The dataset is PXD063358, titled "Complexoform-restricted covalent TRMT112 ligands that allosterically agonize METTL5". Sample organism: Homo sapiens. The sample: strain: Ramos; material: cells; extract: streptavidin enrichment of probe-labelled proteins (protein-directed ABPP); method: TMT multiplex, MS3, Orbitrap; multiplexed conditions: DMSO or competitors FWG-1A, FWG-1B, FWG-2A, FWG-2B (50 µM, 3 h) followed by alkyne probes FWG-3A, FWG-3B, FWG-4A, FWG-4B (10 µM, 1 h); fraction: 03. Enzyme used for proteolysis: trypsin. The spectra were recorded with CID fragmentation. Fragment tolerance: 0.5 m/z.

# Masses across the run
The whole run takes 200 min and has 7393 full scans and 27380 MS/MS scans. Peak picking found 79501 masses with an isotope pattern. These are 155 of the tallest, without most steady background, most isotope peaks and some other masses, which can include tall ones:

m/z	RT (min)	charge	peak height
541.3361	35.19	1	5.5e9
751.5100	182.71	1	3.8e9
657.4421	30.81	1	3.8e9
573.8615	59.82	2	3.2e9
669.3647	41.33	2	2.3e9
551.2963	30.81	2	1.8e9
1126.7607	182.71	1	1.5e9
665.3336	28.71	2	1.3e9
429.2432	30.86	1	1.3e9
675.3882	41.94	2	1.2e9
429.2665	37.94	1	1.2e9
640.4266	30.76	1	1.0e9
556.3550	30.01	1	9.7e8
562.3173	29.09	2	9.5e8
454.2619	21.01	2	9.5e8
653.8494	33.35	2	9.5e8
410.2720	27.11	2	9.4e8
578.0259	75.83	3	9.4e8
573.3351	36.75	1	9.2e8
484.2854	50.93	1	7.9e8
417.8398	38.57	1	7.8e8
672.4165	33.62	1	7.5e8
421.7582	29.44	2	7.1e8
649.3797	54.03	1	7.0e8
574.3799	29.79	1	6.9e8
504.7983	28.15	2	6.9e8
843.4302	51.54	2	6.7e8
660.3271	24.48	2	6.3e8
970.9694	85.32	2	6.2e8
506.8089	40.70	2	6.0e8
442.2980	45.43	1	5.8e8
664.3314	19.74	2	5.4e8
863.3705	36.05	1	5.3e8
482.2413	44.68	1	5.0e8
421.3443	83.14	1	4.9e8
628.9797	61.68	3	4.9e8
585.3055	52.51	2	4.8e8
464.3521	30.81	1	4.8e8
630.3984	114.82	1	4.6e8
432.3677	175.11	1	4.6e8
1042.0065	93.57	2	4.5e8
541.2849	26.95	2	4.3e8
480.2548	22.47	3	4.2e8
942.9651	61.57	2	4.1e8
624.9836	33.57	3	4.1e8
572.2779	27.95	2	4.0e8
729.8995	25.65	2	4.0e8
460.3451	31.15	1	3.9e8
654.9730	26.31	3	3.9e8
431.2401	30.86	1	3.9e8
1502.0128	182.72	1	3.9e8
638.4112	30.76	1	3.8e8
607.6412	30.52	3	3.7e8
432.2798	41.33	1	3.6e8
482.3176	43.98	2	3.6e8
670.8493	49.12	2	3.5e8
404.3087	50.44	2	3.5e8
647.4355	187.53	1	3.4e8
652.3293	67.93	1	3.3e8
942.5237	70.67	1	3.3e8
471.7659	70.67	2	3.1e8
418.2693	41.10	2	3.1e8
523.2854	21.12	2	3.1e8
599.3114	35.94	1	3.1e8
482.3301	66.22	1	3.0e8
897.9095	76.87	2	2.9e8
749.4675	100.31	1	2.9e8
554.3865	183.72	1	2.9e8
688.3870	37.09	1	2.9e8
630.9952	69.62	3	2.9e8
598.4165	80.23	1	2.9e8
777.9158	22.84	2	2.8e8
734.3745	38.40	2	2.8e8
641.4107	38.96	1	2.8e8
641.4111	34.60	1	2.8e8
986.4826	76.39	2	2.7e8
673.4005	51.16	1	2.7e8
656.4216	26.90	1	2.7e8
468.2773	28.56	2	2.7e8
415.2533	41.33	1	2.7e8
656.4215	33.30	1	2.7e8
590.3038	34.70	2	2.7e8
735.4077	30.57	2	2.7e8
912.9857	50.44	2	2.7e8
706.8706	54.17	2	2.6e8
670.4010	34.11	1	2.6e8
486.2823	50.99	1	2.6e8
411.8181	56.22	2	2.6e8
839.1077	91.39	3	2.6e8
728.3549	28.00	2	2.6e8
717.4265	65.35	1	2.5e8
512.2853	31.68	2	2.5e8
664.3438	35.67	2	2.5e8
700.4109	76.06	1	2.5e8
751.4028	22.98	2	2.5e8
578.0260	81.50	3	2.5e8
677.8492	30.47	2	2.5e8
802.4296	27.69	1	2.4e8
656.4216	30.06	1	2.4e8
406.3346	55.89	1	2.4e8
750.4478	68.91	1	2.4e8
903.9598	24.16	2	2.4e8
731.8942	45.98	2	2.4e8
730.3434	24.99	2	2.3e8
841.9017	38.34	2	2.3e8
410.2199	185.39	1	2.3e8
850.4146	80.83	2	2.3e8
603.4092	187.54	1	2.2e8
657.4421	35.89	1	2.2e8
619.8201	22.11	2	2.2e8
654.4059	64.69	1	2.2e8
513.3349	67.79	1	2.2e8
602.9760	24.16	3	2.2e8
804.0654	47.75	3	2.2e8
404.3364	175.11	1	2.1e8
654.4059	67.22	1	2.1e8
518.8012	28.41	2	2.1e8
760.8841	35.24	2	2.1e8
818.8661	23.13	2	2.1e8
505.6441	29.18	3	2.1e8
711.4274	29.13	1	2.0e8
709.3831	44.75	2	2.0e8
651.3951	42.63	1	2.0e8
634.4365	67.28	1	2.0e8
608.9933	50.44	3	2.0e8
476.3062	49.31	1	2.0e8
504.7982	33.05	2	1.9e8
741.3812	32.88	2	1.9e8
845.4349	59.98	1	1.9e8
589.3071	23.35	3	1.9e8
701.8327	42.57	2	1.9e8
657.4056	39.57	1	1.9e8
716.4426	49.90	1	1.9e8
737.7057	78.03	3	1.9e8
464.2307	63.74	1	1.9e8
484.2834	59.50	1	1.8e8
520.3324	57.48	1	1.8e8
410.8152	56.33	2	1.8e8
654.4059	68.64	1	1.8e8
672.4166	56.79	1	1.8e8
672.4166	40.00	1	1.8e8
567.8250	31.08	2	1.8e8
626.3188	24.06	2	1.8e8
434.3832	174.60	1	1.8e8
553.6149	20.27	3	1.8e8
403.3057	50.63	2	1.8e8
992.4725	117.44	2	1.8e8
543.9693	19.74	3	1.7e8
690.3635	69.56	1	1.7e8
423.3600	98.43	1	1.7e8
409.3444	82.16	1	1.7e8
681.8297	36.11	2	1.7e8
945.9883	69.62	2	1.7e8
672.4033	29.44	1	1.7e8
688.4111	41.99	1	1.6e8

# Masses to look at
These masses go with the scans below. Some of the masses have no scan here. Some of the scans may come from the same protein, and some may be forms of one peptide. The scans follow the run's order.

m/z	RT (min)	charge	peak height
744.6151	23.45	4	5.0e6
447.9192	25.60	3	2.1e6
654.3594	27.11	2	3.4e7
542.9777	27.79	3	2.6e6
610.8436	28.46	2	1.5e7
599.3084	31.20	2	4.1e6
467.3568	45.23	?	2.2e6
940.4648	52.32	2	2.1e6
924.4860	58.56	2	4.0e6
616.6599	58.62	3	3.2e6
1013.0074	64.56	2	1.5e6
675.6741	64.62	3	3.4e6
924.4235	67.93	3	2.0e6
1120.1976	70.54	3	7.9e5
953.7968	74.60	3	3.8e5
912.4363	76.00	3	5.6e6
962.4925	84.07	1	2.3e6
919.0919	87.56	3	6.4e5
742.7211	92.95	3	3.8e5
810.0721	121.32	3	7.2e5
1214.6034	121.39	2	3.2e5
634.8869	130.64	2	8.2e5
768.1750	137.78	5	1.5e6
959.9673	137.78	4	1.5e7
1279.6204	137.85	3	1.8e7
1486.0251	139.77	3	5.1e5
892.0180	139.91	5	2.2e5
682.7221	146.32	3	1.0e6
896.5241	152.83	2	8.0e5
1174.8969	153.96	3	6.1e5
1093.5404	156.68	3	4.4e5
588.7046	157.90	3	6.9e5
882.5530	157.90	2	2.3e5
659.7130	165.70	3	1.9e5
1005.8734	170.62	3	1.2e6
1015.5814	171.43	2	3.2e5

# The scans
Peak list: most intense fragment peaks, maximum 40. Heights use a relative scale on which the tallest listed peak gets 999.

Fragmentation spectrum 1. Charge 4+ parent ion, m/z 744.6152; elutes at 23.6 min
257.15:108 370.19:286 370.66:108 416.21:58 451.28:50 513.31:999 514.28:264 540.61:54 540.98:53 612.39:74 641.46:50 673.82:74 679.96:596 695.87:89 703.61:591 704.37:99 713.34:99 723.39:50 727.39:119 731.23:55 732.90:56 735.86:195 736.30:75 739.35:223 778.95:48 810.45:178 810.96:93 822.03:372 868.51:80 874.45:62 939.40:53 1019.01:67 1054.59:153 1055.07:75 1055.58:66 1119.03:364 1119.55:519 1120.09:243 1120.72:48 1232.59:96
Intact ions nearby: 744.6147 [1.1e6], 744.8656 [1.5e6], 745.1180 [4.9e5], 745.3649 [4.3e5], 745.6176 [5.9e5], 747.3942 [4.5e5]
Fragment assignments: 257.15 = y5++; 370.19 = y7++; 416.21 = y4; 513.31 = y5; 514.28 = y5 13C; 679.96 = b17+++; 703.61 = b18+++; 727.39 = y15-H2O++; 736.30 = y15++; 739.35 = y7; 778.95 = b20+++; 810.45 = b12++; 822.03 = b21+++; 868.51 = y8; 874.45 = b14++; 939.40 = y9; 1019.01 = b17++; 1054.59 = y10 or b18++; 1119.03 = b19++; 1232.59 = b21++
Suggested sequence: [TMTpro]-RREEGPPPPSPDGASSDAEPEPPSGR
Confidence: 90%
Source protein: Structural maintenance of chromosomes protein 4 (SMC4, Q9NTJ3)

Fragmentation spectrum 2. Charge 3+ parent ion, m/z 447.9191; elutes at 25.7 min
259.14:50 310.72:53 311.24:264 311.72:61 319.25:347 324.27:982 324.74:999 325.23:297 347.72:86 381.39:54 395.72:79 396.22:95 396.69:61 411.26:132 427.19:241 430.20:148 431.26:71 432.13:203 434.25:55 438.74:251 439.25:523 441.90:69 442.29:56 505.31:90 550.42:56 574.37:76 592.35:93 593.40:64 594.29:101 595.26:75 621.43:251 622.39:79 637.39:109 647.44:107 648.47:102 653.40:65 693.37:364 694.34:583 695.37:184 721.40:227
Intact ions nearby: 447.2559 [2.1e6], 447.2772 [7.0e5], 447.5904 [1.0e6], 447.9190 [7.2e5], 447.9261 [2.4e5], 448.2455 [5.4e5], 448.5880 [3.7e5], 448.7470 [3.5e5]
Fragment assignments: 311.24 = y5++; 411.26 = y3; 434.25 = b1; 505.31 = b2; 574.37 = b3-H2O; 592.35 = b3; 621.43 = y5; 622.39 = y5 13C; 721.40 = b4
Suggested sequence: [TMTpro]-EASEPIHVR
Confidence: 90%
Source protein: Exonuclease 1 (EXO1, Q9UQ84)

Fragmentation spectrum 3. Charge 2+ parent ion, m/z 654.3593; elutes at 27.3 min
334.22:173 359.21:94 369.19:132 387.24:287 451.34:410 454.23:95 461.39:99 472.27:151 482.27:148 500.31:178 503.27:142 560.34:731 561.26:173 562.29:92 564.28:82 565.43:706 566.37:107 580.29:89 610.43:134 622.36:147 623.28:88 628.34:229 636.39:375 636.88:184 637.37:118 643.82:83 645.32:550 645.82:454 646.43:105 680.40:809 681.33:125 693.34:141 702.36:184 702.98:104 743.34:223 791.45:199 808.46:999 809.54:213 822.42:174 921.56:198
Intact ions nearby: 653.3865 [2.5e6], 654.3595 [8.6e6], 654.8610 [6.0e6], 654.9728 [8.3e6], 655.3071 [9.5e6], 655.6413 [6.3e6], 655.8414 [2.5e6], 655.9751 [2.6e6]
Fragment assignments: 359.21 = a4; 369.19 = b4-H2O; 387.24 = b4; 451.34 = y1; 461.39 = y5++; 472.27 = a5; 482.27 = b5-H2O; 500.31 = b5; 565.43 = y2; 566.37 = y2 13C; 610.43 = b6-H2O; 628.34 = b6; 645.32 = parent-H2O++; 680.40 = y3; 681.33 = y3 13C; 743.34 = b7; 791.45 = y4-NH3; 808.46 = y4; 809.54 = y4 13C; 921.56 = y5
Suggested sequence: IGTDIQDNK[TMTpro]
Confidence: 99%
Source protein: Farnesyl pyrophosphate synthase (FDPS, P14324)

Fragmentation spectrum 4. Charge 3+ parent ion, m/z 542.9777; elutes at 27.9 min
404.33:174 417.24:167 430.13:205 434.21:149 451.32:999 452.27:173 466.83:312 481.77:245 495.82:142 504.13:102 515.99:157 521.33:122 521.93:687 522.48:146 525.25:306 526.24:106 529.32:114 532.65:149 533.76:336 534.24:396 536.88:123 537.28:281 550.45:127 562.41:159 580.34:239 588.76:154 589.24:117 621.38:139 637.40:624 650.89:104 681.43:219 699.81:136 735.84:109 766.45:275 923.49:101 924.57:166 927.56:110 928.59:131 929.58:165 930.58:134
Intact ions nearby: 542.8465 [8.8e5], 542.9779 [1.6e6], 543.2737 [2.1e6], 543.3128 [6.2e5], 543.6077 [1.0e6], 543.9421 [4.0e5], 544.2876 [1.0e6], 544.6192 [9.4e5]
Fragment assignments: 451.32 = y1; 452.27 = y1 13C; 466.83 = y6-H2O++; 495.82 = b6++; 533.76 = y7++; 534.24 = a2; 537.28 = parent-H2O+++; 562.41 = b2; 580.34 = y2; 588.76 = b8++; 637.40 = y3; 766.45 = y4
Suggested sequence: EK[TMTpro]DALEGEK[TMTpro]
Confidence: 95%
Source protein: Structural maintenance of chromosomes protein 4 (SMC4, Q9NTJ3)

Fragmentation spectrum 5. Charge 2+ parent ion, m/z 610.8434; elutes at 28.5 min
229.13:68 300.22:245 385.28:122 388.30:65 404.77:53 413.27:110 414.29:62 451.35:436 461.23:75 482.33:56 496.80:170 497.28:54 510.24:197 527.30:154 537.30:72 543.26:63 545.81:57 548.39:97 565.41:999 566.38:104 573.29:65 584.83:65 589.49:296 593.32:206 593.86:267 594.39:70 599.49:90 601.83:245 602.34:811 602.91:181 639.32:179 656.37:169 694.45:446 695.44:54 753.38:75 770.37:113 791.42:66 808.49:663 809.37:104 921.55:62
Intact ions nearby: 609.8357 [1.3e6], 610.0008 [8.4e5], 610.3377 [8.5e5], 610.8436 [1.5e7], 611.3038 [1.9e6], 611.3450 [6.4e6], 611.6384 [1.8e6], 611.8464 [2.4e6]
Fragment assignments: 229.13 = b2; 300.22 = b3; 385.28 = a4; 404.77 = y4++; 413.27 = b4; 451.35 = y1; 461.23 = y5++; 496.80 = y6++; 510.24 = b5-NH3; 527.30 = b5; 548.39 = y2-NH3; 565.41 = y2; 566.38 = y2 13C; 602.34 = parent-H2O++; 639.32 = b6-NH3; 656.37 = b6; 694.45 = y3; 695.44 = y3 13C; 753.38 = b7-NH3; 770.37 = b7; 791.42 = y4-NH3; 808.49 = y4; 809.37 = y4 13C; 921.55 = y5
Suggested sequence: IDALNENK[TMTpro]
Confidence: 99%
Source protein: Beta-lactoglobulin (LGB, P02754, Bos taurus), a common contaminant

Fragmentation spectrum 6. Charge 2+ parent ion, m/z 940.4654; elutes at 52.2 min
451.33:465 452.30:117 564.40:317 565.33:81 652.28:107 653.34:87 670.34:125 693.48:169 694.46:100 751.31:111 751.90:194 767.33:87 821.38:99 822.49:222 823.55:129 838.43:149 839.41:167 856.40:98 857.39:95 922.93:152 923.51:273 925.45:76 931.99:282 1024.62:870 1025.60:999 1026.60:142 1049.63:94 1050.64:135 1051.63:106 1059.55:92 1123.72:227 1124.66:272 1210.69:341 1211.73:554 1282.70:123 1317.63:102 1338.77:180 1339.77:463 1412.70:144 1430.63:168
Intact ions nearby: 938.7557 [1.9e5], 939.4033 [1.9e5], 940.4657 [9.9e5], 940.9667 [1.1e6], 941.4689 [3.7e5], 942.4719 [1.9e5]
Fragment assignments: 451.33 = y1; 452.30 = y1 13C; 564.40 = y2; 565.33 = y2 13C; 652.28 = b7-H2O; 670.34 = b7; 693.48 = y3; 694.46 = y3 13C; 822.49 = y4; 823.55 = y4 13C; 838.43 = b9-H2O; 856.40 = b9; 925.45 = b10-H2O; 1024.62 = y6; 1123.72 = y7; 1210.69 = y8; 1338.77 = y10
Suggested sequence: YSGAYGASVSDEELK[TMTpro]
Confidence: 99%
Source protein: MICOS complex subunit MIC19 (CHCHD3, Q9NX63)

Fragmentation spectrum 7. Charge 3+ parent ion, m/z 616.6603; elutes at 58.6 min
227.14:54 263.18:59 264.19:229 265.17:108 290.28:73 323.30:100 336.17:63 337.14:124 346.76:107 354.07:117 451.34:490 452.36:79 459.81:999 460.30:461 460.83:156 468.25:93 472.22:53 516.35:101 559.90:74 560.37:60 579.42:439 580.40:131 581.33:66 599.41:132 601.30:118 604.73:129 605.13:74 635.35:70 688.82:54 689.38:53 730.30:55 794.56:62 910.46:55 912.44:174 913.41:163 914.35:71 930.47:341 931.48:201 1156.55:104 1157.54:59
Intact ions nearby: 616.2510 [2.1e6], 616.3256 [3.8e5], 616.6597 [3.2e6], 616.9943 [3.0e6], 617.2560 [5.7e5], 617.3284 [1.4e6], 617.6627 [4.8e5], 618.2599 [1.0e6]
Fragment assignments: 290.28 = y2++; 346.76 = y3++; 451.34 = y1; 452.36 = y1 13C; 459.81 = y5++; 472.22 = b5; 516.35 = y6++; 559.90 = y7++; 579.42 = y2; 580.40 = y2 13C; 601.30 = b6; 635.35 = b12++; 688.82 = y9++; 730.30 = b7; 912.44 = b9-H2O; 930.47 = b9; 931.48 = b9 13C; 1156.55 = b11; 1157.54 = b11 13C
Suggested sequence: NTNAAEESLPEIQK[TMTpro]
Confidence: 99%
Source protein: Structural maintenance of chromosomes protein 4 (SMC4, Q9NTJ3)

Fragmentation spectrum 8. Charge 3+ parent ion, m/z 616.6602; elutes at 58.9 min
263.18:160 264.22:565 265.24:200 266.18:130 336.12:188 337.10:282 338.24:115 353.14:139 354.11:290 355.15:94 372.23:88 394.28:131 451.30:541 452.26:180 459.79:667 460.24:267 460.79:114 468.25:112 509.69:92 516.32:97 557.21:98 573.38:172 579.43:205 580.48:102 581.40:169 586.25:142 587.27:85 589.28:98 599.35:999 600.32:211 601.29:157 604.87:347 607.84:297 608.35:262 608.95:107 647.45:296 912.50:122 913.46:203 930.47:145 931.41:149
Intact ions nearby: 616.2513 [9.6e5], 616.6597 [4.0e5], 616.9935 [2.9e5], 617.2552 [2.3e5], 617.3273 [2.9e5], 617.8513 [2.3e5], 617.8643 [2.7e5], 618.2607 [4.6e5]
The same precursor as scan 7 and at about the same time. The peaks in common include scan 7's b9, y1, y2, y5++ and y6++.
Fragment assignments: 451.30 = y1; 452.26 = y1 13C; 459.79 = y5++; 516.32 = y6++; 579.43 = y2; 580.48 = y2 13C; 930.47 = b9
Suggested sequence: NTNAAEESLPEIQK[TMTpro]
Confidence: 80%
Source protein: Structural maintenance of chromosomes protein 4 (SMC4, Q9NTJ3), if the peptide is right

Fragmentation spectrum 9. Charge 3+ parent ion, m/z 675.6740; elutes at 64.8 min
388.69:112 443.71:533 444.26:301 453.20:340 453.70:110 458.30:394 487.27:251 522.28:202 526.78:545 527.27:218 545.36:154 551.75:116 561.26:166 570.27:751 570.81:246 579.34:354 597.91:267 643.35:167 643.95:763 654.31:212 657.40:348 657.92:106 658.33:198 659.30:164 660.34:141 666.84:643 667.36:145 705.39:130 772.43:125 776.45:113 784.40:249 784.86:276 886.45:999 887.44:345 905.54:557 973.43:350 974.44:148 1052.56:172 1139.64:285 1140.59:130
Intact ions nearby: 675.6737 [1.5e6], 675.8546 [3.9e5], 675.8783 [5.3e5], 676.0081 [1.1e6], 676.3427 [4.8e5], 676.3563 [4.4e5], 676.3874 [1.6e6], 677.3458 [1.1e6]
Fragment assignments: 443.71 = y8++; 458.30 = y4; 487.27 = y9++; 527.27 = y5-H2O; 545.36 = y5; 551.75 = y10-H2O++; 561.26 = y10++ or b8-H2O++; 570.27 = b8++; 643.35 = y6-NH3; 660.34 = y6; 705.39 = b4; 772.43 = y7-NH3; 776.45 = b5; 784.86 = b12++; 886.45 = y8; 887.44 = y8 13C; 905.54 = b6; 973.43 = y9; 974.44 = y9 13C; 1052.56 = b7; 1139.64 = b8; 1140.59 = b8 13C
Suggested sequence: [TMTpro]-VATEAEFSPEDSPSVR
Confidence: 99%
Source protein: Phosphoinositide 3-kinase adapter protein 1 (PIK3AP1, Q6ZUJ8)

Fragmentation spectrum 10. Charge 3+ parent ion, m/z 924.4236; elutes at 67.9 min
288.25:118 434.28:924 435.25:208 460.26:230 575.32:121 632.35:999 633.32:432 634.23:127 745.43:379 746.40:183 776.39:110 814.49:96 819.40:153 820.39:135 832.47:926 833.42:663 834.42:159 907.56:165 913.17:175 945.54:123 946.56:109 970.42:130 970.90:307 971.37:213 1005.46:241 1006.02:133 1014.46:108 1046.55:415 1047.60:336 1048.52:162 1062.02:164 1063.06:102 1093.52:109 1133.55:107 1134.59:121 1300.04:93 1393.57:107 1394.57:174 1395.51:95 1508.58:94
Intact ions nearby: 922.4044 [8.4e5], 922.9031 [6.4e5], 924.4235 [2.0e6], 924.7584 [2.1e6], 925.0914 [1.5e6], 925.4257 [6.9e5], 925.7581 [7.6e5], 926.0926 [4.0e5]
Fragment assignments: 288.25 = y2; 434.28 = b1; 435.25 = b1 13C; 460.26 = y4; 575.32 = y5; 632.35 = y6; 633.32 = y6 13C; 745.43 = y7; 746.40 = y7 13C; 814.49 = y8-H2O; 819.40 = b4; 832.47 = y8; 945.54 = y9; 970.90 = b13++; 1046.55 = b6; 1047.60 = b6 13C; 1133.55 = b7
Suggested sequence: [TMTpro]-EPC[Carbamidomethyl]QVQSC[Carbamidomethyl]QEEM[Oxidation]ISLGDGDIR
Confidence: 99%
Source protein: Condensin complex subunit 2 (NCAPH, Q15003)

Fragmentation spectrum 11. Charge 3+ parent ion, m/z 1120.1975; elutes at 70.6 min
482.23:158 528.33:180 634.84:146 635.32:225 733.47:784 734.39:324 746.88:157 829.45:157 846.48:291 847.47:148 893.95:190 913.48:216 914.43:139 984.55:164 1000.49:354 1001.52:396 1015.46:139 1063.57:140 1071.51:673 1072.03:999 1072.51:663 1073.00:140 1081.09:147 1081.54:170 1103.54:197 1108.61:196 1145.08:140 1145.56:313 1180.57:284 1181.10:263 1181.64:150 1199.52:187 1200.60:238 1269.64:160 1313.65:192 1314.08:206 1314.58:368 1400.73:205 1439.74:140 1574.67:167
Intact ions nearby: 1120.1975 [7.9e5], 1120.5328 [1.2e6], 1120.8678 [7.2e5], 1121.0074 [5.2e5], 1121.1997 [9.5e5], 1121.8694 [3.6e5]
Fragment assignments: 482.23 = y4; 634.84 = b9++; 733.47 = b4; 734.39 = b4 13C; 846.48 = b5; 847.47 = b5 13C; 913.48 = y8; 914.43 = y8 13C; 1000.49 = y9; 1071.51 = y10; 1103.54 = y21++; 1199.52 = y11; 1314.08 = y25++
Suggested sequence: [TMTpro]-EALDIHAVDGTTEESSSLQASTTNDSGYR
Confidence: 90%
Source protein: MAX gene-associated protein (MGA, Q8IWI9)

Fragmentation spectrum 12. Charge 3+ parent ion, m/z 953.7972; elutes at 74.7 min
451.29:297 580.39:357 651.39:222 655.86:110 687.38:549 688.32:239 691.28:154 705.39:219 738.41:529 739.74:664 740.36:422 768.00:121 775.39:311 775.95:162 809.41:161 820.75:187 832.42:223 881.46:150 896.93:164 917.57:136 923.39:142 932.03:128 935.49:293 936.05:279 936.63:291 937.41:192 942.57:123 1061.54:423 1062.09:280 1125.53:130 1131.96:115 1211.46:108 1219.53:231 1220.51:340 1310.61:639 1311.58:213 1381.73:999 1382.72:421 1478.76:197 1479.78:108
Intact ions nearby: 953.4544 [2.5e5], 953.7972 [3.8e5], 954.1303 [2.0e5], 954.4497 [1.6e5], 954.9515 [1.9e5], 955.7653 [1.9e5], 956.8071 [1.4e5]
Fragment assignments: 451.29 = y1; 580.39 = y2; 651.39 = y3; 655.86 = b9++; 687.38 = b4-H2O; 688.32 = b4-H2O 13C; 691.28 = y11++ or b10++; 705.39 = b4; 738.41 = y4; 739.74 = b11++ or y12++; 775.39 = y13++; 809.41 = y5; 832.42 = b13++; 923.39 = y6; 1061.54 = b18++; 1125.53 = y8; 1211.46 = b8; 1220.51 = y21++; 1310.61 = b9; 1311.58 = b9 13C; 1381.73 = y11; 1382.72 = y11 13C; 1478.76 = y12 or b11
Suggested sequence: [TMTpro]-DDAVFDDEVAPNAASDNASAEK[TMTpro]
Confidence: 99%
Source protein: Beta/gamma crystallin domain-containing protein 1 (CRYBG1, Q9Y4K1)

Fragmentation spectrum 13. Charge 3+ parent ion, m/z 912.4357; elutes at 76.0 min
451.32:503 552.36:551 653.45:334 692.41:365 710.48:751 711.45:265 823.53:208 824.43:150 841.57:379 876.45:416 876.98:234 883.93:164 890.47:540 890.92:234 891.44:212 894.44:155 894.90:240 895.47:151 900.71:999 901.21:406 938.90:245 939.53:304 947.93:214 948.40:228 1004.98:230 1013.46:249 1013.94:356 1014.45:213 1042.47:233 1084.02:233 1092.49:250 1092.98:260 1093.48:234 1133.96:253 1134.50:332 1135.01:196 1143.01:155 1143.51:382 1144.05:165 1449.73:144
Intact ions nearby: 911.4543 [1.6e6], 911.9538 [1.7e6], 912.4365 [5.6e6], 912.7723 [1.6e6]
Fragment assignments: 451.32 = y1; 552.36 = y2; 653.45 = y3; 692.41 = y4-H2O; 710.48 = y4; 711.45 = y4 13C; 823.53 = y5-H2O; 841.57 = y5; 938.90 = b19-H2O++ or y16-H2O++; 947.93 = b19++ or y16++; 1013.46 = b20++; 1092.49 = b22++; 1133.96 = b23-H2O++; 1143.01 = b23++; 1449.73 = b14
Suggested sequence: DAPSLEEVEGHVADGSATEMGTTK[TMTpro]
Confidence: 90%
Source protein: Condensin complex subunit 2 (NCAPH, Q15003)

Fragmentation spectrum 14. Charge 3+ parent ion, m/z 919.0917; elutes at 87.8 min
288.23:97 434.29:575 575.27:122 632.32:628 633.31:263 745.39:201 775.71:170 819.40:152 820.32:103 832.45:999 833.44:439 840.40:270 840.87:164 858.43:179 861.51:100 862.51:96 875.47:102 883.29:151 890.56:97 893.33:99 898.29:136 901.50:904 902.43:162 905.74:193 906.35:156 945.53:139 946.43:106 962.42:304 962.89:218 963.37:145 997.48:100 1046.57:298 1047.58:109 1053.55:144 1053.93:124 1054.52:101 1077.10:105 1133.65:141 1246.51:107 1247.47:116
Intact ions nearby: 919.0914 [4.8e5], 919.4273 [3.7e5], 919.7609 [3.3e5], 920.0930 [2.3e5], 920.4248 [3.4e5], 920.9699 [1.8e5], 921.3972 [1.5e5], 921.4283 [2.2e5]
Compared with scan 10, the neutral mass is about 16.00 Da lighter. Recurring here: that scan's b6, b7, y2, y5, y6, y7, y8 and y9. Moved by the same mass, divided by the ion's charge: that scan's b13++ to 962.42.
Fragment assignments: 288.23 = y2; 434.29 = b1; 575.27 = y5; 632.32 = y6; 633.31 = y6 13C; 745.39 = y7; 819.40 = b4; 820.32 = b4 13C; 832.45 = y8; 833.44 = y8 13C; 840.40 = b11++; 901.50 = b5-NH3; 902.43 = b5-NH3 13C; 906.35 = b12++; 945.53 = y9; 946.43 = y9 13C; 962.42 = b13++; 1046.57 = b6; 1047.58 = b6 13C; 1053.55 = b15-H2O++; 1133.65 = b7
Suggested sequence: [TMTpro]-EPC[Carbamidomethyl]QVQSC[Carbamidomethyl]QEEMISLGDGDIR
Confidence: 99%
Source protein: Condensin complex subunit 2 (NCAPH, Q15003)

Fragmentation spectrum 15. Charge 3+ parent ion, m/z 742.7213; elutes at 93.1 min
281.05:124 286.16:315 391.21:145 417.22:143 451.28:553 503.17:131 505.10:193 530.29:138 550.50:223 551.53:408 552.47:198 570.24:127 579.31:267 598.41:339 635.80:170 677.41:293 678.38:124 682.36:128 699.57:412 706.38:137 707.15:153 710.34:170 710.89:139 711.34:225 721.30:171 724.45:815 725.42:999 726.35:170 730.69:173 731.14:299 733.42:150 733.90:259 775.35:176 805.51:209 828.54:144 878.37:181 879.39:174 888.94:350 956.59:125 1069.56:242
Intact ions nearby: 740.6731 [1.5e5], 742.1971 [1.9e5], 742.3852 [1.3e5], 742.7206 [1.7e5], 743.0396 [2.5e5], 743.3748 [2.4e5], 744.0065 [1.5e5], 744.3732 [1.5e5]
Fragment assignments: 451.28 = y1; 598.41 = y2; 635.80 = y8++ or b11++; 682.36 = y3-NH3; 699.57 = y3; 711.34 = b6-H2O; 828.54 = y4; 878.37 = y12++; 956.59 = b8; 1069.56 = b9
Suggested sequence: TQEIQENLLSLEETM[Oxidation]K[TMTpro]
Confidence: 85%
Source protein: Rho guanine nucleotide exchange factor 1 (ARHGEF1, Q92888)

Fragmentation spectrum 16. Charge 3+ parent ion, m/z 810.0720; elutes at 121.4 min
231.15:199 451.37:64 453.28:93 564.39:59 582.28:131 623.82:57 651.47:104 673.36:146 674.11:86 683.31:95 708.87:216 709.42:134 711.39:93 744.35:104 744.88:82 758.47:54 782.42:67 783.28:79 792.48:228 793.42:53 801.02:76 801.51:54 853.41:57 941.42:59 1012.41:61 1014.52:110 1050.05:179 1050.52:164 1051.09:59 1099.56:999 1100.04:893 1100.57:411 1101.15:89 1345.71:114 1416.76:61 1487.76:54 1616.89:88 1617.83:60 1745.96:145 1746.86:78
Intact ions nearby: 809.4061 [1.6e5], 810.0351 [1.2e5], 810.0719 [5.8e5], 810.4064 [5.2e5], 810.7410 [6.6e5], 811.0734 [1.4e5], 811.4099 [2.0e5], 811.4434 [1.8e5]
Fragment assignments: 231.15 = y2; 623.82 = b9++; 673.36 = b10++; 683.31 = y7; 708.87 = b11++; 744.35 = b12++; 758.47 = b5; 941.42 = y9; 1012.41 = y10; 1014.52 = b17++; 1050.05 = b18++; 1099.56 = b19++; 1345.71 = b10; 1416.76 = b11; 1487.76 = b12; 1616.89 = b13; 1617.83 = b13 13C; 1745.96 = b14; 1746.86 = b14 13C
Suggested sequence: [TMTpro]-LGLGIDEDEVAAEEPNAAVPD
Confidence: 90%
Source protein: Heat shock protein HSP 90-beta (HSP90AB1, P08238)

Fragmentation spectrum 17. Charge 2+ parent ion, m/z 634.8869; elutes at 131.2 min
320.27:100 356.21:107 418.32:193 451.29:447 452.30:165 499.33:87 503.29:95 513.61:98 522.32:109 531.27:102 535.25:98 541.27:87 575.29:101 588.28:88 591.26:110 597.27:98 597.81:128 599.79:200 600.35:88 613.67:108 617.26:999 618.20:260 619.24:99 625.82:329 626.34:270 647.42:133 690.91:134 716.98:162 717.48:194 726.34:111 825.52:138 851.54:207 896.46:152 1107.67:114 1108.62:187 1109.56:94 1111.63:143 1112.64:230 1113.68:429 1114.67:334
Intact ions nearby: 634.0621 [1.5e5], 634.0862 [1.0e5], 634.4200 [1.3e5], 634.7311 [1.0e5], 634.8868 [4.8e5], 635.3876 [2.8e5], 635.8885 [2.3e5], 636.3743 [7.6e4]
Fragment assignments: 356.21 = y3-NH3; 418.32 = b1; 503.29 = a2; 531.27 = b2; 591.26 = y5; 625.82 = parent-H2O++; 825.52 = b4; 851.54 = y7; 896.46 = b5
Suggested sequence: [TMTpro]-LLFFAPTR
Confidence: 99%
Source protein: Induced myeloid leukemia cell differentiation protein Mcl-1 (MCL1, Q07820)

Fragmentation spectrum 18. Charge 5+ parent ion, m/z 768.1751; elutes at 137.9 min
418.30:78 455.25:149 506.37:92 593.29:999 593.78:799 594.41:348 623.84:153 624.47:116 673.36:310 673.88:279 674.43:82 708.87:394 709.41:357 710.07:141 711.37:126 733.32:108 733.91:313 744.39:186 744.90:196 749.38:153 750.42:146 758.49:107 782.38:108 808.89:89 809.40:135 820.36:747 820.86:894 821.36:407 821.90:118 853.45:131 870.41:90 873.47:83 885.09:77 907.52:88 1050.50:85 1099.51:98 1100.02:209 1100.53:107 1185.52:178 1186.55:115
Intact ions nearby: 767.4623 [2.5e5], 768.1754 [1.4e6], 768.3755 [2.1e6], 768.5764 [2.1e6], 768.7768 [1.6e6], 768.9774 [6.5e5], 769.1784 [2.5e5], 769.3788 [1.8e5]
Compared with scan 16, this peptide measures about 1408.64 Da heavier. Recurring here: that scan's b5, b10++, b11++, b18++ and b19++.
Fragment assignments: 418.30 = b1; 593.29 = y11++; 673.36 = b10++; 708.87 = b11++; 749.38 = y7; 758.49 = b5; 820.36 = y15++; 873.47 = b6; 1050.50 = b18++; 1100.02 = b19++; 1185.52 = y11; 1186.55 = y11 13C
Suggested sequence: [TMTpro]-LGLGIDEDEVAAEEPNAAVPDEIPPLEGDEDASR
Confidence: 60%
Source protein: Heat shock protein HSP 90-beta (HSP90AB1, P08238), if the peptide is right

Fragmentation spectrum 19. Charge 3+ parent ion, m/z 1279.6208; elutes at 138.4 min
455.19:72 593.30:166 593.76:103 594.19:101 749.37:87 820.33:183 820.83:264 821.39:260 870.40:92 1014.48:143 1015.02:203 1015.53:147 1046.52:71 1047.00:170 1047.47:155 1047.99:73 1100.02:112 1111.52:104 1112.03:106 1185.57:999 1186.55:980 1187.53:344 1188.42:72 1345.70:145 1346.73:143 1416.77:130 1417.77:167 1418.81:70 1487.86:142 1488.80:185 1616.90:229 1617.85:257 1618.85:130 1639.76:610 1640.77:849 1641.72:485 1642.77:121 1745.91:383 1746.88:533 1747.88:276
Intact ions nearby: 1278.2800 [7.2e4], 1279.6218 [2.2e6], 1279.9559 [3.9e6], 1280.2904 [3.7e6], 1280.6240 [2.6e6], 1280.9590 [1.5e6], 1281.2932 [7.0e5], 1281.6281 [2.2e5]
Against scan 16, the neutral mass is about 1408.65 Da heavier. Recurring here: that scan's b10, b11, b12, b13, b14, b17++ and b19++. Shifted by that mass: that scan's y2 to 1639.76 (y15 here).
Fragment assignments: 593.30 = y11++; 749.37 = y7; 820.33 = y15++; 870.40 = y16++; 1014.48 = b17++; 1046.52 = y20++; 1100.02 = b19++; 1185.57 = y11; 1345.70 = b10; 1346.73 = b10 13C; 1416.77 = b11; 1487.86 = b12; 1616.90 = b13; 1617.85 = b13 13C; 1639.76 = y15; 1745.91 = b14
Suggested sequence: [TMTpro]-LGLGIDEDEVAAEEPNAAVPDEIPPLEGDEDASR
Confidence: 90%
Source protein: Heat shock protein HSP 90-beta (HSP90AB1, P08238)

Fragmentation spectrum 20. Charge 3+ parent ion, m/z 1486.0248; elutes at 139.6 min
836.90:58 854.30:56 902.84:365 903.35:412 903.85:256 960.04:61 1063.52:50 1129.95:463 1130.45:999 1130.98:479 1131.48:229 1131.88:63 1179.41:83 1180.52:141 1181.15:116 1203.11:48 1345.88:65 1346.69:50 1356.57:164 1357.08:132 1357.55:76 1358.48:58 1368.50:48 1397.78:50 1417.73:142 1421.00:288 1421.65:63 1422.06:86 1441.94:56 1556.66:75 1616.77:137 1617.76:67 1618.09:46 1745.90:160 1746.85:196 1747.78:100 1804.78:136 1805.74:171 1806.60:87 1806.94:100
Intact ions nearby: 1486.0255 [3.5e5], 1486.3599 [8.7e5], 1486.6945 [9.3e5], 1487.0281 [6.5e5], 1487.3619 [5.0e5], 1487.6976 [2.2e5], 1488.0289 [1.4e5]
Compared with scan 19, this peptide measures about 619.21 Da heavier. The peaks in common include scan 19's b10, b13 and b14. Shifted by that mass, divided by the ion's charge: scan 19's y7 to 1368.50 (y12 here), y11 to 1804.78 (y16 here), y11++ to 903.35 (y16++ here), y20++ to 1356.57 (y25++ here).
Fragment assignments: 854.30 = y15++; 903.35 = y16++; 1130.45 = y20++; 1179.41 = y21++ or y10-NH3; 1345.88 = b10; 1346.69 = b10 13C; 1356.57 = y25++; 1368.50 = y12; 1421.00 = y26++; 1556.66 = y29++; 1616.77 = b13; 1617.76 = b13 13C; 1745.90 = b14; 1746.85 = b14 13C; 1804.78 = y16; 1805.74 = y16 13C
Suggested sequence: [TMTpro]-LGLGIDEDEVAAEEPNAAVPDEIPPLEGDEDASRM[Oxidation]EEVD
Confidence: 60%
Source protein: Heat shock protein HSP 90-beta (HSP90AB1, P08238), if the peptide is right

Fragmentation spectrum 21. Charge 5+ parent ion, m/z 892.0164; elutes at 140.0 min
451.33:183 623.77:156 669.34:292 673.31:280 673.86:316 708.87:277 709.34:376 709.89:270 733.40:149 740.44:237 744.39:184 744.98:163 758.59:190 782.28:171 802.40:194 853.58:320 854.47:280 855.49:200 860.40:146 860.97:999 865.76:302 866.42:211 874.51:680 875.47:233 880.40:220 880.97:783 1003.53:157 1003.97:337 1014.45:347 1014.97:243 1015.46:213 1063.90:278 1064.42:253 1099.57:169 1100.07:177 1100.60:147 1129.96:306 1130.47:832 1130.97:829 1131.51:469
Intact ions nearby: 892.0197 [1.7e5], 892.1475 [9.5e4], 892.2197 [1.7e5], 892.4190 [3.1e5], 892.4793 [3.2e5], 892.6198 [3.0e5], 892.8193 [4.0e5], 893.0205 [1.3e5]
Fragment assignments: 758.59 = b5; 1099.57 = b19++ or b8-H2O; 1130.47 = y20++
Suggested sequence: [TMTpro]-LGLGIDEDEVAAEEPNAAVPDEIPPLEGDEDASRM[Oxidation]EEVD
Confidence: 60%
Source protein: Heat shock protein HSP 90-beta (HSP90AB1, P08238), if the peptide is right

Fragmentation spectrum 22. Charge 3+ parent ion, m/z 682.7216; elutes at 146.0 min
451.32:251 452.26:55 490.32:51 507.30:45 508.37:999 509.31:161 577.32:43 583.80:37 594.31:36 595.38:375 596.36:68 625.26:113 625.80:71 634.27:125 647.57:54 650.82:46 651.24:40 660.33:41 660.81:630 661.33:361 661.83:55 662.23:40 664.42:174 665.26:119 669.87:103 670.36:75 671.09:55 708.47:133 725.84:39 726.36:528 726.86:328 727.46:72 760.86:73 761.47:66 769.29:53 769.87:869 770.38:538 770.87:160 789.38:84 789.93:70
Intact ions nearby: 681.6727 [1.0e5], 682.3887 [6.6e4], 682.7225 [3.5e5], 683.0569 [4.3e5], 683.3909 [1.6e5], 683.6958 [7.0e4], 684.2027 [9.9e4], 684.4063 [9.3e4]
Fragment assignments: 451.32 = y1; 452.26 = y1 13C; 508.37 = y2; 509.31 = y2 13C; 595.38 = y3; 596.36 = y3 13C; 625.26 = b8-H2O++; 634.27 = b8++; 669.87 = b9++; 708.47 = y4; 726.36 = b10++; 769.87 = b11++; 789.38 = b12-H2O++
Suggested sequence: [TMTpro]-QSM[Oxidation]WSLLTALSGK[TMTpro]
Confidence: 90%
Source protein: Condensin complex subunit 2 (NCAPH, Q15003)

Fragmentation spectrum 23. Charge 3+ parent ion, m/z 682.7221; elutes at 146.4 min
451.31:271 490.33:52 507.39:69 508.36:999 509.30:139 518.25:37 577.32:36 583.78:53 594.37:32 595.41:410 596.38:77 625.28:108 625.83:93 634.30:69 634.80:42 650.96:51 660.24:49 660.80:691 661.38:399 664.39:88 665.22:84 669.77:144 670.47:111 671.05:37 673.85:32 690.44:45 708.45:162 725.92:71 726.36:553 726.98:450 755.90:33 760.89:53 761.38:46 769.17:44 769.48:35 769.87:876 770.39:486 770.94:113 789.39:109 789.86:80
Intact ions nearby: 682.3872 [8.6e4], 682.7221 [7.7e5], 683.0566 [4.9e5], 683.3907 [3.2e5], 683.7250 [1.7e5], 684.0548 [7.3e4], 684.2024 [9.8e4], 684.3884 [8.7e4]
Same precursor as scan 22 and at about the same time. Shared peaks include scan 22's b9++, b10++, b11++, y1, y2, y3 and y4.
Fragment assignments: 451.31 = y1; 508.36 = y2; 509.30 = y2 13C; 577.32 = y3-H2O; 595.41 = y3; 596.38 = y3 13C; 625.28 = b8-H2O++; 669.77 = b9++; 708.45 = y4; 726.36 = b10++; 769.87 = b11++; 789.39 = b12-H2O++
Suggested sequence: [TMTpro]-QSM[Oxidation]WSLLTALSGK[TMTpro]
Confidence: 90%
Source protein: Condensin complex subunit 2 (NCAPH, Q15003)

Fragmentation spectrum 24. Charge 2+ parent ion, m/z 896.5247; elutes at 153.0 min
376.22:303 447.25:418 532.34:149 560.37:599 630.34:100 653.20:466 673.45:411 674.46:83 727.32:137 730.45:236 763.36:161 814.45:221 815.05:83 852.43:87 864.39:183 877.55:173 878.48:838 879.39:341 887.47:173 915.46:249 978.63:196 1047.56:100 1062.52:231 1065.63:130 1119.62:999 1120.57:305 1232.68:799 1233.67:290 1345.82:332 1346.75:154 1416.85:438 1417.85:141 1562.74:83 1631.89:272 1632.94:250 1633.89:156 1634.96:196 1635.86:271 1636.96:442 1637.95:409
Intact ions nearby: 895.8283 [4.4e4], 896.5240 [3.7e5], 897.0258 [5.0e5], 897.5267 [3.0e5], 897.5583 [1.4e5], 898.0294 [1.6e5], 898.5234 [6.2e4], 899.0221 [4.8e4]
Fragment assignments: 376.22 = b1; 447.25 = b2; 532.34 = a3; 560.37 = b3; 630.34 = y5; 673.45 = b4; 674.46 = b4 13C; 727.32 = y6; 730.45 = b5; 814.45 = y7; 877.55 = b6; 887.47 = parent-H2O++; 915.46 = y8; 978.63 = b7; 1047.56 = b8-H2O; 1062.52 = y9; 1065.63 = b8; 1119.62 = y10; 1120.57 = y10 13C; 1232.68 = y11; 1233.67 = y11 13C; 1345.82 = y12; 1346.75 = y12 13C; 1416.85 = y13; 1417.85 = y13 13C
Suggested sequence: [TMTpro]-AAILGFTSPVWAVR
Confidence: 99%
Source protein: tRNA (32-2'-O)-methyltransferase regulator THADA (THADA, Q6YHU6)

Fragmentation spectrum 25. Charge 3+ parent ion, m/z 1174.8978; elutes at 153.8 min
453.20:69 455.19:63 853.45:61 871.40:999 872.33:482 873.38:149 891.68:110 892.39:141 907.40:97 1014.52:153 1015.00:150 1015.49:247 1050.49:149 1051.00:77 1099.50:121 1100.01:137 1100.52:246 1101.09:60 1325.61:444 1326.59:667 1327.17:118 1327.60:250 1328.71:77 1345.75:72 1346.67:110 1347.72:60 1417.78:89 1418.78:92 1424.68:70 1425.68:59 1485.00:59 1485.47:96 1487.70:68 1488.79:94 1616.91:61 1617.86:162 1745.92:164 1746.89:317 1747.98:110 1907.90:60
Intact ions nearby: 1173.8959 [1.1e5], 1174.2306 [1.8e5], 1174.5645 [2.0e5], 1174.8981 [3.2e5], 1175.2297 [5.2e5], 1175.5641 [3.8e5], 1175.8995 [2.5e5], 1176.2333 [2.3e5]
Compared with scan 19, this peptide measures about 314.17 Da lighter. Shared peaks include that scan's b10, b12, b13, b14, b17++ and b19++. Shifted by that mass: that scan's y11 to 871.40 (y8 here), y15 to 1325.61 (y12 here).
Fragment assignments: 853.45 = y8-H2O; 871.40 = y8; 872.33 = y8 13C; 1014.52 = b17++; 1050.49 = b18++; 1100.01 = b19++; 1325.61 = y12; 1326.59 = b23++; 1345.75 = b10; 1424.68 = y13; 1425.68 = y13 13C; 1487.70 = b12; 1616.91 = b13; 1745.92 = b14
Suggested sequence: [TMTpro]-LGLGIDEDEVAAEEPNAAVPDEIPPLEGDED
Confidence: 90%
Source protein: Heat shock protein HSP 90-beta (HSP90AB1, P08238)

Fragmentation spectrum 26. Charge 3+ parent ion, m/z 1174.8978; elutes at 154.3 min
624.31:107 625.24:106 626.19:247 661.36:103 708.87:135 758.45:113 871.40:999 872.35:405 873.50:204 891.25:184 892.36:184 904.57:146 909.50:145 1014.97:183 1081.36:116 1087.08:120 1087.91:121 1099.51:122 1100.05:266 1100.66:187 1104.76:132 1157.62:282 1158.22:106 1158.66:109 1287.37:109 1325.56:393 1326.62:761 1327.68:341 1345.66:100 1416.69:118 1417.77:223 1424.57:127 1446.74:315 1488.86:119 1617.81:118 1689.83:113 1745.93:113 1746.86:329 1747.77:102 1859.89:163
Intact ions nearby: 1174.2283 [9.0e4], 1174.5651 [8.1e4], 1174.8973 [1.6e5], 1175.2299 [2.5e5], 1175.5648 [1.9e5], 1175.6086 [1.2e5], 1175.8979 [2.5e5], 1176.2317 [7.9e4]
Same precursor as scan 25. The peaks in common include that scan's b10, b14, b17++, b19++, b23++, y8, y12 and y13.
Fragment assignments: 708.87 = b11++; 758.45 = b5; 871.40 = y8; 872.35 = y8 13C; 1014.97 = b17++; 1100.05 = b19++; 1325.56 = y12; 1326.62 = b23++; 1345.66 = b10; 1416.69 = b11; 1424.57 = y13; 1745.93 = b14
Suggested sequence: [TMTpro]-LGLGIDEDEVAAEEPNAAVPDEIPPLEGDED
Confidence: 90%
Source protein: Heat shock protein HSP 90-beta (HSP90AB1, P08238)

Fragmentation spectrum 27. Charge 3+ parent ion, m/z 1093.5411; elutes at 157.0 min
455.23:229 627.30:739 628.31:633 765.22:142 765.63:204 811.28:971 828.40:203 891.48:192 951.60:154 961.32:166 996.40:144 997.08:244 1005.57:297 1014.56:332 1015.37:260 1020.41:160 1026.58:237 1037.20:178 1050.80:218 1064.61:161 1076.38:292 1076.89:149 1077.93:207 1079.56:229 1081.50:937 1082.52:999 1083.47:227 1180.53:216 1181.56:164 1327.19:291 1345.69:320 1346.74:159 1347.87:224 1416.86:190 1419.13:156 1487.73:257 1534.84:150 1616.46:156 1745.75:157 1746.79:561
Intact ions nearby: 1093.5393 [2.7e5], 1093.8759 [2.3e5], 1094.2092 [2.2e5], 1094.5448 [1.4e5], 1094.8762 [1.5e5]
Compared with scan 25, this peptide measures about 244.07 Da lighter. The peaks in common include scan 25's b10, b12, b14 and b17++. Shifted by that mass: scan 25's y8 to 627.30 (y6 here), y12 to 1081.50 (y10 here), y13 to 1180.53 (y11 here).
Fragment assignments: 627.30 = y6; 1005.57 = b17-H2O++; 1014.56 = b17++; 1081.50 = y10; 1180.53 = y11; 1181.56 = y11 13C; 1345.69 = b10; 1346.74 = b10 13C; 1416.86 = b11; 1487.73 = b12; 1745.75 = b14
Suggested sequence: [TMTpro]-LGLGIDEDEVAAEEPNAAVPDEIPPLEGD
Confidence: 90%
Source protein: Heat shock protein HSP 90-beta (HSP90AB1, P08238)

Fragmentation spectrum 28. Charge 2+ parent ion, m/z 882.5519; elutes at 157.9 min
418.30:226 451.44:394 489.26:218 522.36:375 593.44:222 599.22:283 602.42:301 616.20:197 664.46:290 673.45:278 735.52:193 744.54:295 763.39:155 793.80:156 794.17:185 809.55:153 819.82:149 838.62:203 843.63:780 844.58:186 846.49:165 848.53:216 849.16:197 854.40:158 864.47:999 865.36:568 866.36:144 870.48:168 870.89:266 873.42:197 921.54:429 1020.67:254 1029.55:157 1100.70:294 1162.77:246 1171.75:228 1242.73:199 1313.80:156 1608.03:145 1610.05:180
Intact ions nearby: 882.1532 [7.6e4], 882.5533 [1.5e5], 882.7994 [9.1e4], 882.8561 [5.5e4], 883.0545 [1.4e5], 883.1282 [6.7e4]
Fragment assignments: 418.30 = b1; 451.44 = y1; 489.26 = b2; 522.36 = y2; 593.44 = y3; 602.42 = b3; 664.46 = y4; 673.45 = b4; 735.52 = y5; 744.54 = b5; 843.63 = b6; 844.58 = b6 13C; 873.42 = parent-H2O++; 921.54 = y6; 1020.67 = y7; 1029.55 = b7; 1100.70 = b8; 1162.77 = y9; 1171.75 = b9; 1242.73 = b10; 1313.80 = b11
Suggested sequence: [TMTpro]-LAIAAVWAAAAK[TMTpro]
Confidence: 99%
Source protein: tRNA (32-2'-O)-methyltransferase regulator THADA (THADA, Q6YHU6)

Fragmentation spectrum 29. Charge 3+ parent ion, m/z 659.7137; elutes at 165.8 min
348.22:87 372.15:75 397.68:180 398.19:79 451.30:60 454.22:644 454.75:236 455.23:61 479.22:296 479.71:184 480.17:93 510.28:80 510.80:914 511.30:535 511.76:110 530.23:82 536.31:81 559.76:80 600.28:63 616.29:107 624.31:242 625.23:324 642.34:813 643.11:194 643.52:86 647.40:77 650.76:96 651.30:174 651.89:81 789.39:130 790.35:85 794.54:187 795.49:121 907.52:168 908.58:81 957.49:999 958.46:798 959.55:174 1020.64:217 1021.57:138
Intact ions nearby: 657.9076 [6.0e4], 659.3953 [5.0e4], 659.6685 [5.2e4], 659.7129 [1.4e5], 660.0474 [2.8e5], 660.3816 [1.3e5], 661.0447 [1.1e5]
Fragment assignments: 479.22 = y8++; 510.80 = b7++; 530.23 = b3-H2O; 647.40 = b4; 789.39 = y6; 790.35 = y6 13C; 794.54 = b5; 795.49 = b5 13C; 907.52 = b6; 908.58 = b6 13C; 957.49 = y8; 1020.64 = b7; 1021.57 = b7 13C
Suggested sequence: [TMTpro]-SVGVFLLPAPYWAPR
Confidence: 90%
Source protein: Farnesyl pyrophosphate synthase (FDPS, P14324)

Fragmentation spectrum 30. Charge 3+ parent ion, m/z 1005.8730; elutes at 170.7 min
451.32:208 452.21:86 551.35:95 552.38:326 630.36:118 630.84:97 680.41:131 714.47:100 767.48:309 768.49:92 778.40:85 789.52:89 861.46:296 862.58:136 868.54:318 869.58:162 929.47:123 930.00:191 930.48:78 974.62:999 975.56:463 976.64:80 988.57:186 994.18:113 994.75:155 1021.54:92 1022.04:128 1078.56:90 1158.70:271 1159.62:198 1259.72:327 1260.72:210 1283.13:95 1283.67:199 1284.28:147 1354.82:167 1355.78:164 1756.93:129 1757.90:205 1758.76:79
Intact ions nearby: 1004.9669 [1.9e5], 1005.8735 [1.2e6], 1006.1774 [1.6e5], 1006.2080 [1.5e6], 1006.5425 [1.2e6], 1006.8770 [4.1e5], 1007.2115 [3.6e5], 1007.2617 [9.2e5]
Fragment assignments: 451.32 = y1; 551.35 = b2; 552.38 = y2; 630.36 = y8++; 680.41 = y3; 714.47 = b3; 767.48 = y4; 768.49 = y4 13C; 778.40 = b11++; 861.46 = b4; 862.58 = b4 13C; 868.54 = y5; 869.58 = y5 13C; 929.47 = y14++; 974.62 = b5; 975.56 = b5 13C; 1021.54 = y16++; 1078.56 = y17++; 1158.70 = b7; 1159.62 = b7 13C; 1259.72 = y8; 1260.72 = y8 13C; 1283.13 = b20++ or y20++; 1354.82 = b9; 1756.93 = b13
Suggested sequence: [TMTpro]-FVYFLPSPVNSSNPFFTSQTK[TMTpro]
Confidence: 99%
Source protein: Zinc finger protein 292 (ZNF292, O60281)

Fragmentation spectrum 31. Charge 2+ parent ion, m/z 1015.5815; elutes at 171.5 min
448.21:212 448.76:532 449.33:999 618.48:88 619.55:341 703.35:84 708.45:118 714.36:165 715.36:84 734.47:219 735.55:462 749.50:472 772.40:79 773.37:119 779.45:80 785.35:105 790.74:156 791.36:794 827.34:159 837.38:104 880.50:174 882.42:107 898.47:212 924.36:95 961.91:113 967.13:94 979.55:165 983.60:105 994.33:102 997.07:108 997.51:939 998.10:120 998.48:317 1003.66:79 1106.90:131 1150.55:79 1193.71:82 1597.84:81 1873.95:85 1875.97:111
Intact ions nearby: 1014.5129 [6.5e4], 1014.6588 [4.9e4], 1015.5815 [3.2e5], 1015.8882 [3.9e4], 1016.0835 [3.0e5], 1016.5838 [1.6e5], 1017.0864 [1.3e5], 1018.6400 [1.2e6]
Fragment assignments: 708.45 = y4; 779.45 = y5; 837.38 = b4; 880.50 = y6; 924.36 = b5; 1106.90 = y8; 1150.55 = b7; 1193.71 = y9; 1597.84 = y12
Suggested sequence: [TMTpro]-QSMWSLLTALSGK[TMTpro]
Confidence: 90%
Source protein: Condensin complex subunit 2 (NCAPH, Q15003)

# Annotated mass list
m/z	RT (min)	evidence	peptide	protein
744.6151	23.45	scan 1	[TMTpro]-RREEGPPPPSPDGASSDAEPEPPSGR	SMC4
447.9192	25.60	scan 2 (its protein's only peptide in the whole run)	[TMTpro]-EASEPIHVR	EXO1 (rests on one peptide)
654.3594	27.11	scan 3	IGTDIQDNK[TMTpro]	FDPS
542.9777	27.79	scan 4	EK[TMTpro]DALEGEK[TMTpro]	SMC4
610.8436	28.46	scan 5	IDALNENK[TMTpro]	LGB of Bos taurus, a contaminant
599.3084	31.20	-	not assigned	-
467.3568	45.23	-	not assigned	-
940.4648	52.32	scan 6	YSGAYGASVSDEELK[TMTpro]	CHCHD3
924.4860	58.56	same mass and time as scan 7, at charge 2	NTNAAEESLPEIQK[TMTpro]	SMC4
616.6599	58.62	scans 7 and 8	NTNAAEESLPEIQK[TMTpro]	SMC4
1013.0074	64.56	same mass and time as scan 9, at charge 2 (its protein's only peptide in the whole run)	[TMTpro]-VATEAEFSPEDSPSVR	PIK3AP1 (rests on one peptide)
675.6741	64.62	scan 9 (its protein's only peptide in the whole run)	[TMTpro]-VATEAEFSPEDSPSVR	PIK3AP1 (rests on one peptide)
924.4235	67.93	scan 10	[TMTpro]-EPC[Carbamidomethyl]QVQSC[Carbamidomethyl]QEEM[Oxidation]ISLGDGDIR	NCAPH
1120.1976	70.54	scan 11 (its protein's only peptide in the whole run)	[TMTpro]-EALDIHAVDGTTEESSSLQASTTNDSGYR	MGA (rests on one peptide)
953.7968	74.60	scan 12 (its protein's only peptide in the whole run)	[TMTpro]-DDAVFDDEVAPNAASDNASAEK[TMTpro]	CRYBG1 (rests on one peptide)
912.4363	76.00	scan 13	DAPSLEEVEGHVADGSATEMGTTK[TMTpro]	NCAPH
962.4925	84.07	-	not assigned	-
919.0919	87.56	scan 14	[TMTpro]-EPC[Carbamidomethyl]QVQSC[Carbamidomethyl]QEEMISLGDGDIR	NCAPH
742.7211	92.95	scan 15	TQEIQENLLSLEETM[Oxidation]K[TMTpro]	ARHGEF1
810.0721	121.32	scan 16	[TMTpro]-LGLGIDEDEVAAEEPNAAVPD	HSP90AB1
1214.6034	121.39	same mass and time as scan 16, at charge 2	[TMTpro]-LGLGIDEDEVAAEEPNAAVPD	HSP90AB1
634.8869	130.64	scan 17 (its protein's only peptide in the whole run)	[TMTpro]-LLFFAPTR	MCL1 (rests on one peptide)
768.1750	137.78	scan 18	[TMTpro]-LGLGIDEDEVAAEEPNAAVPDEIPPLEGDEDASR (uncertain)	HSP90AB1, if the peptide is right
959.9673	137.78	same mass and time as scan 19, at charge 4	[TMTpro]-LGLGIDEDEVAAEEPNAAVPDEIPPLEGDEDASR	HSP90AB1
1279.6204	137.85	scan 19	[TMTpro]-LGLGIDEDEVAAEEPNAAVPDEIPPLEGDEDASR	HSP90AB1
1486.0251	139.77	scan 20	[TMTpro]-LGLGIDEDEVAAEEPNAAVPDEIPPLEGDEDASRM[Oxidation]EEVD (uncertain)	HSP90AB1, if the peptide is right
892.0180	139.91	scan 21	[TMTpro]-LGLGIDEDEVAAEEPNAAVPDEIPPLEGDEDASRM[Oxidation]EEVD (uncertain)	HSP90AB1, if the peptide is right
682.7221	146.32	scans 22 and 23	[TMTpro]-QSM[Oxidation]WSLLTALSGK[TMTpro]	NCAPH
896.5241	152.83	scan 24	[TMTpro]-AAILGFTSPVWAVR	THADA
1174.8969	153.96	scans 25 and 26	[TMTpro]-LGLGIDEDEVAAEEPNAAVPDEIPPLEGDED	HSP90AB1
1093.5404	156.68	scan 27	[TMTpro]-LGLGIDEDEVAAEEPNAAVPDEIPPLEGD	HSP90AB1
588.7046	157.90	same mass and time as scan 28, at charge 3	[TMTpro]-LAIAAVWAAAAK[TMTpro]	THADA
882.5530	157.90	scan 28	[TMTpro]-LAIAAVWAAAAK[TMTpro]	THADA
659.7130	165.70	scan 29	[TMTpro]-SVGVFLLPAPYWAPR	FDPS
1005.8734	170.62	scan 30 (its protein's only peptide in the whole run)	[TMTpro]-FVYFLPSPVNSSNPFFTSQTK[TMTpro]	ZNF292 (rests on one peptide)
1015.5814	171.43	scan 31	[TMTpro]-QSMWSLLTALSGK[TMTpro]	NCAPH

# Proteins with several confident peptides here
- Scans 1, 4 and 7: 3 peptides of Structural maintenance of chromosomes protein 4 (SMC4, Q9NTJ3). These scans cover residues 13-38, 294-302 and 975-988 of its 1288 residues. Scan 8 may belong here too.
- Scans 3 and 29: 2 peptides of Farnesyl pyrophosphate synthase (FDPS, P14324). These scans cover residues 9-23 and 324-332 of its 419 residues.
- Scans 10, 13, 14, 22, 23 and 31: 3 peptides of Condensin complex subunit 2 (NCAPH, Q15003). These scans cover residues 186-209, 395-415 and 649-661 of its 741 residues.
- Scans 16, 19, 25, 26 and 27: 4 peptides of Heat shock protein HSP 90-beta (HSP90AB1, P08238). These scans cover residues 686-719 of its 724 residues. Scans 18, 20 and 21 may belong here too.
- Scans 24 and 28: 2 peptides of tRNA (32-2'-O)-methyltransferase regulator THADA (THADA, Q6YHU6). These scans cover residues 1237-1250 and 1522-1533 of its 1953 residues.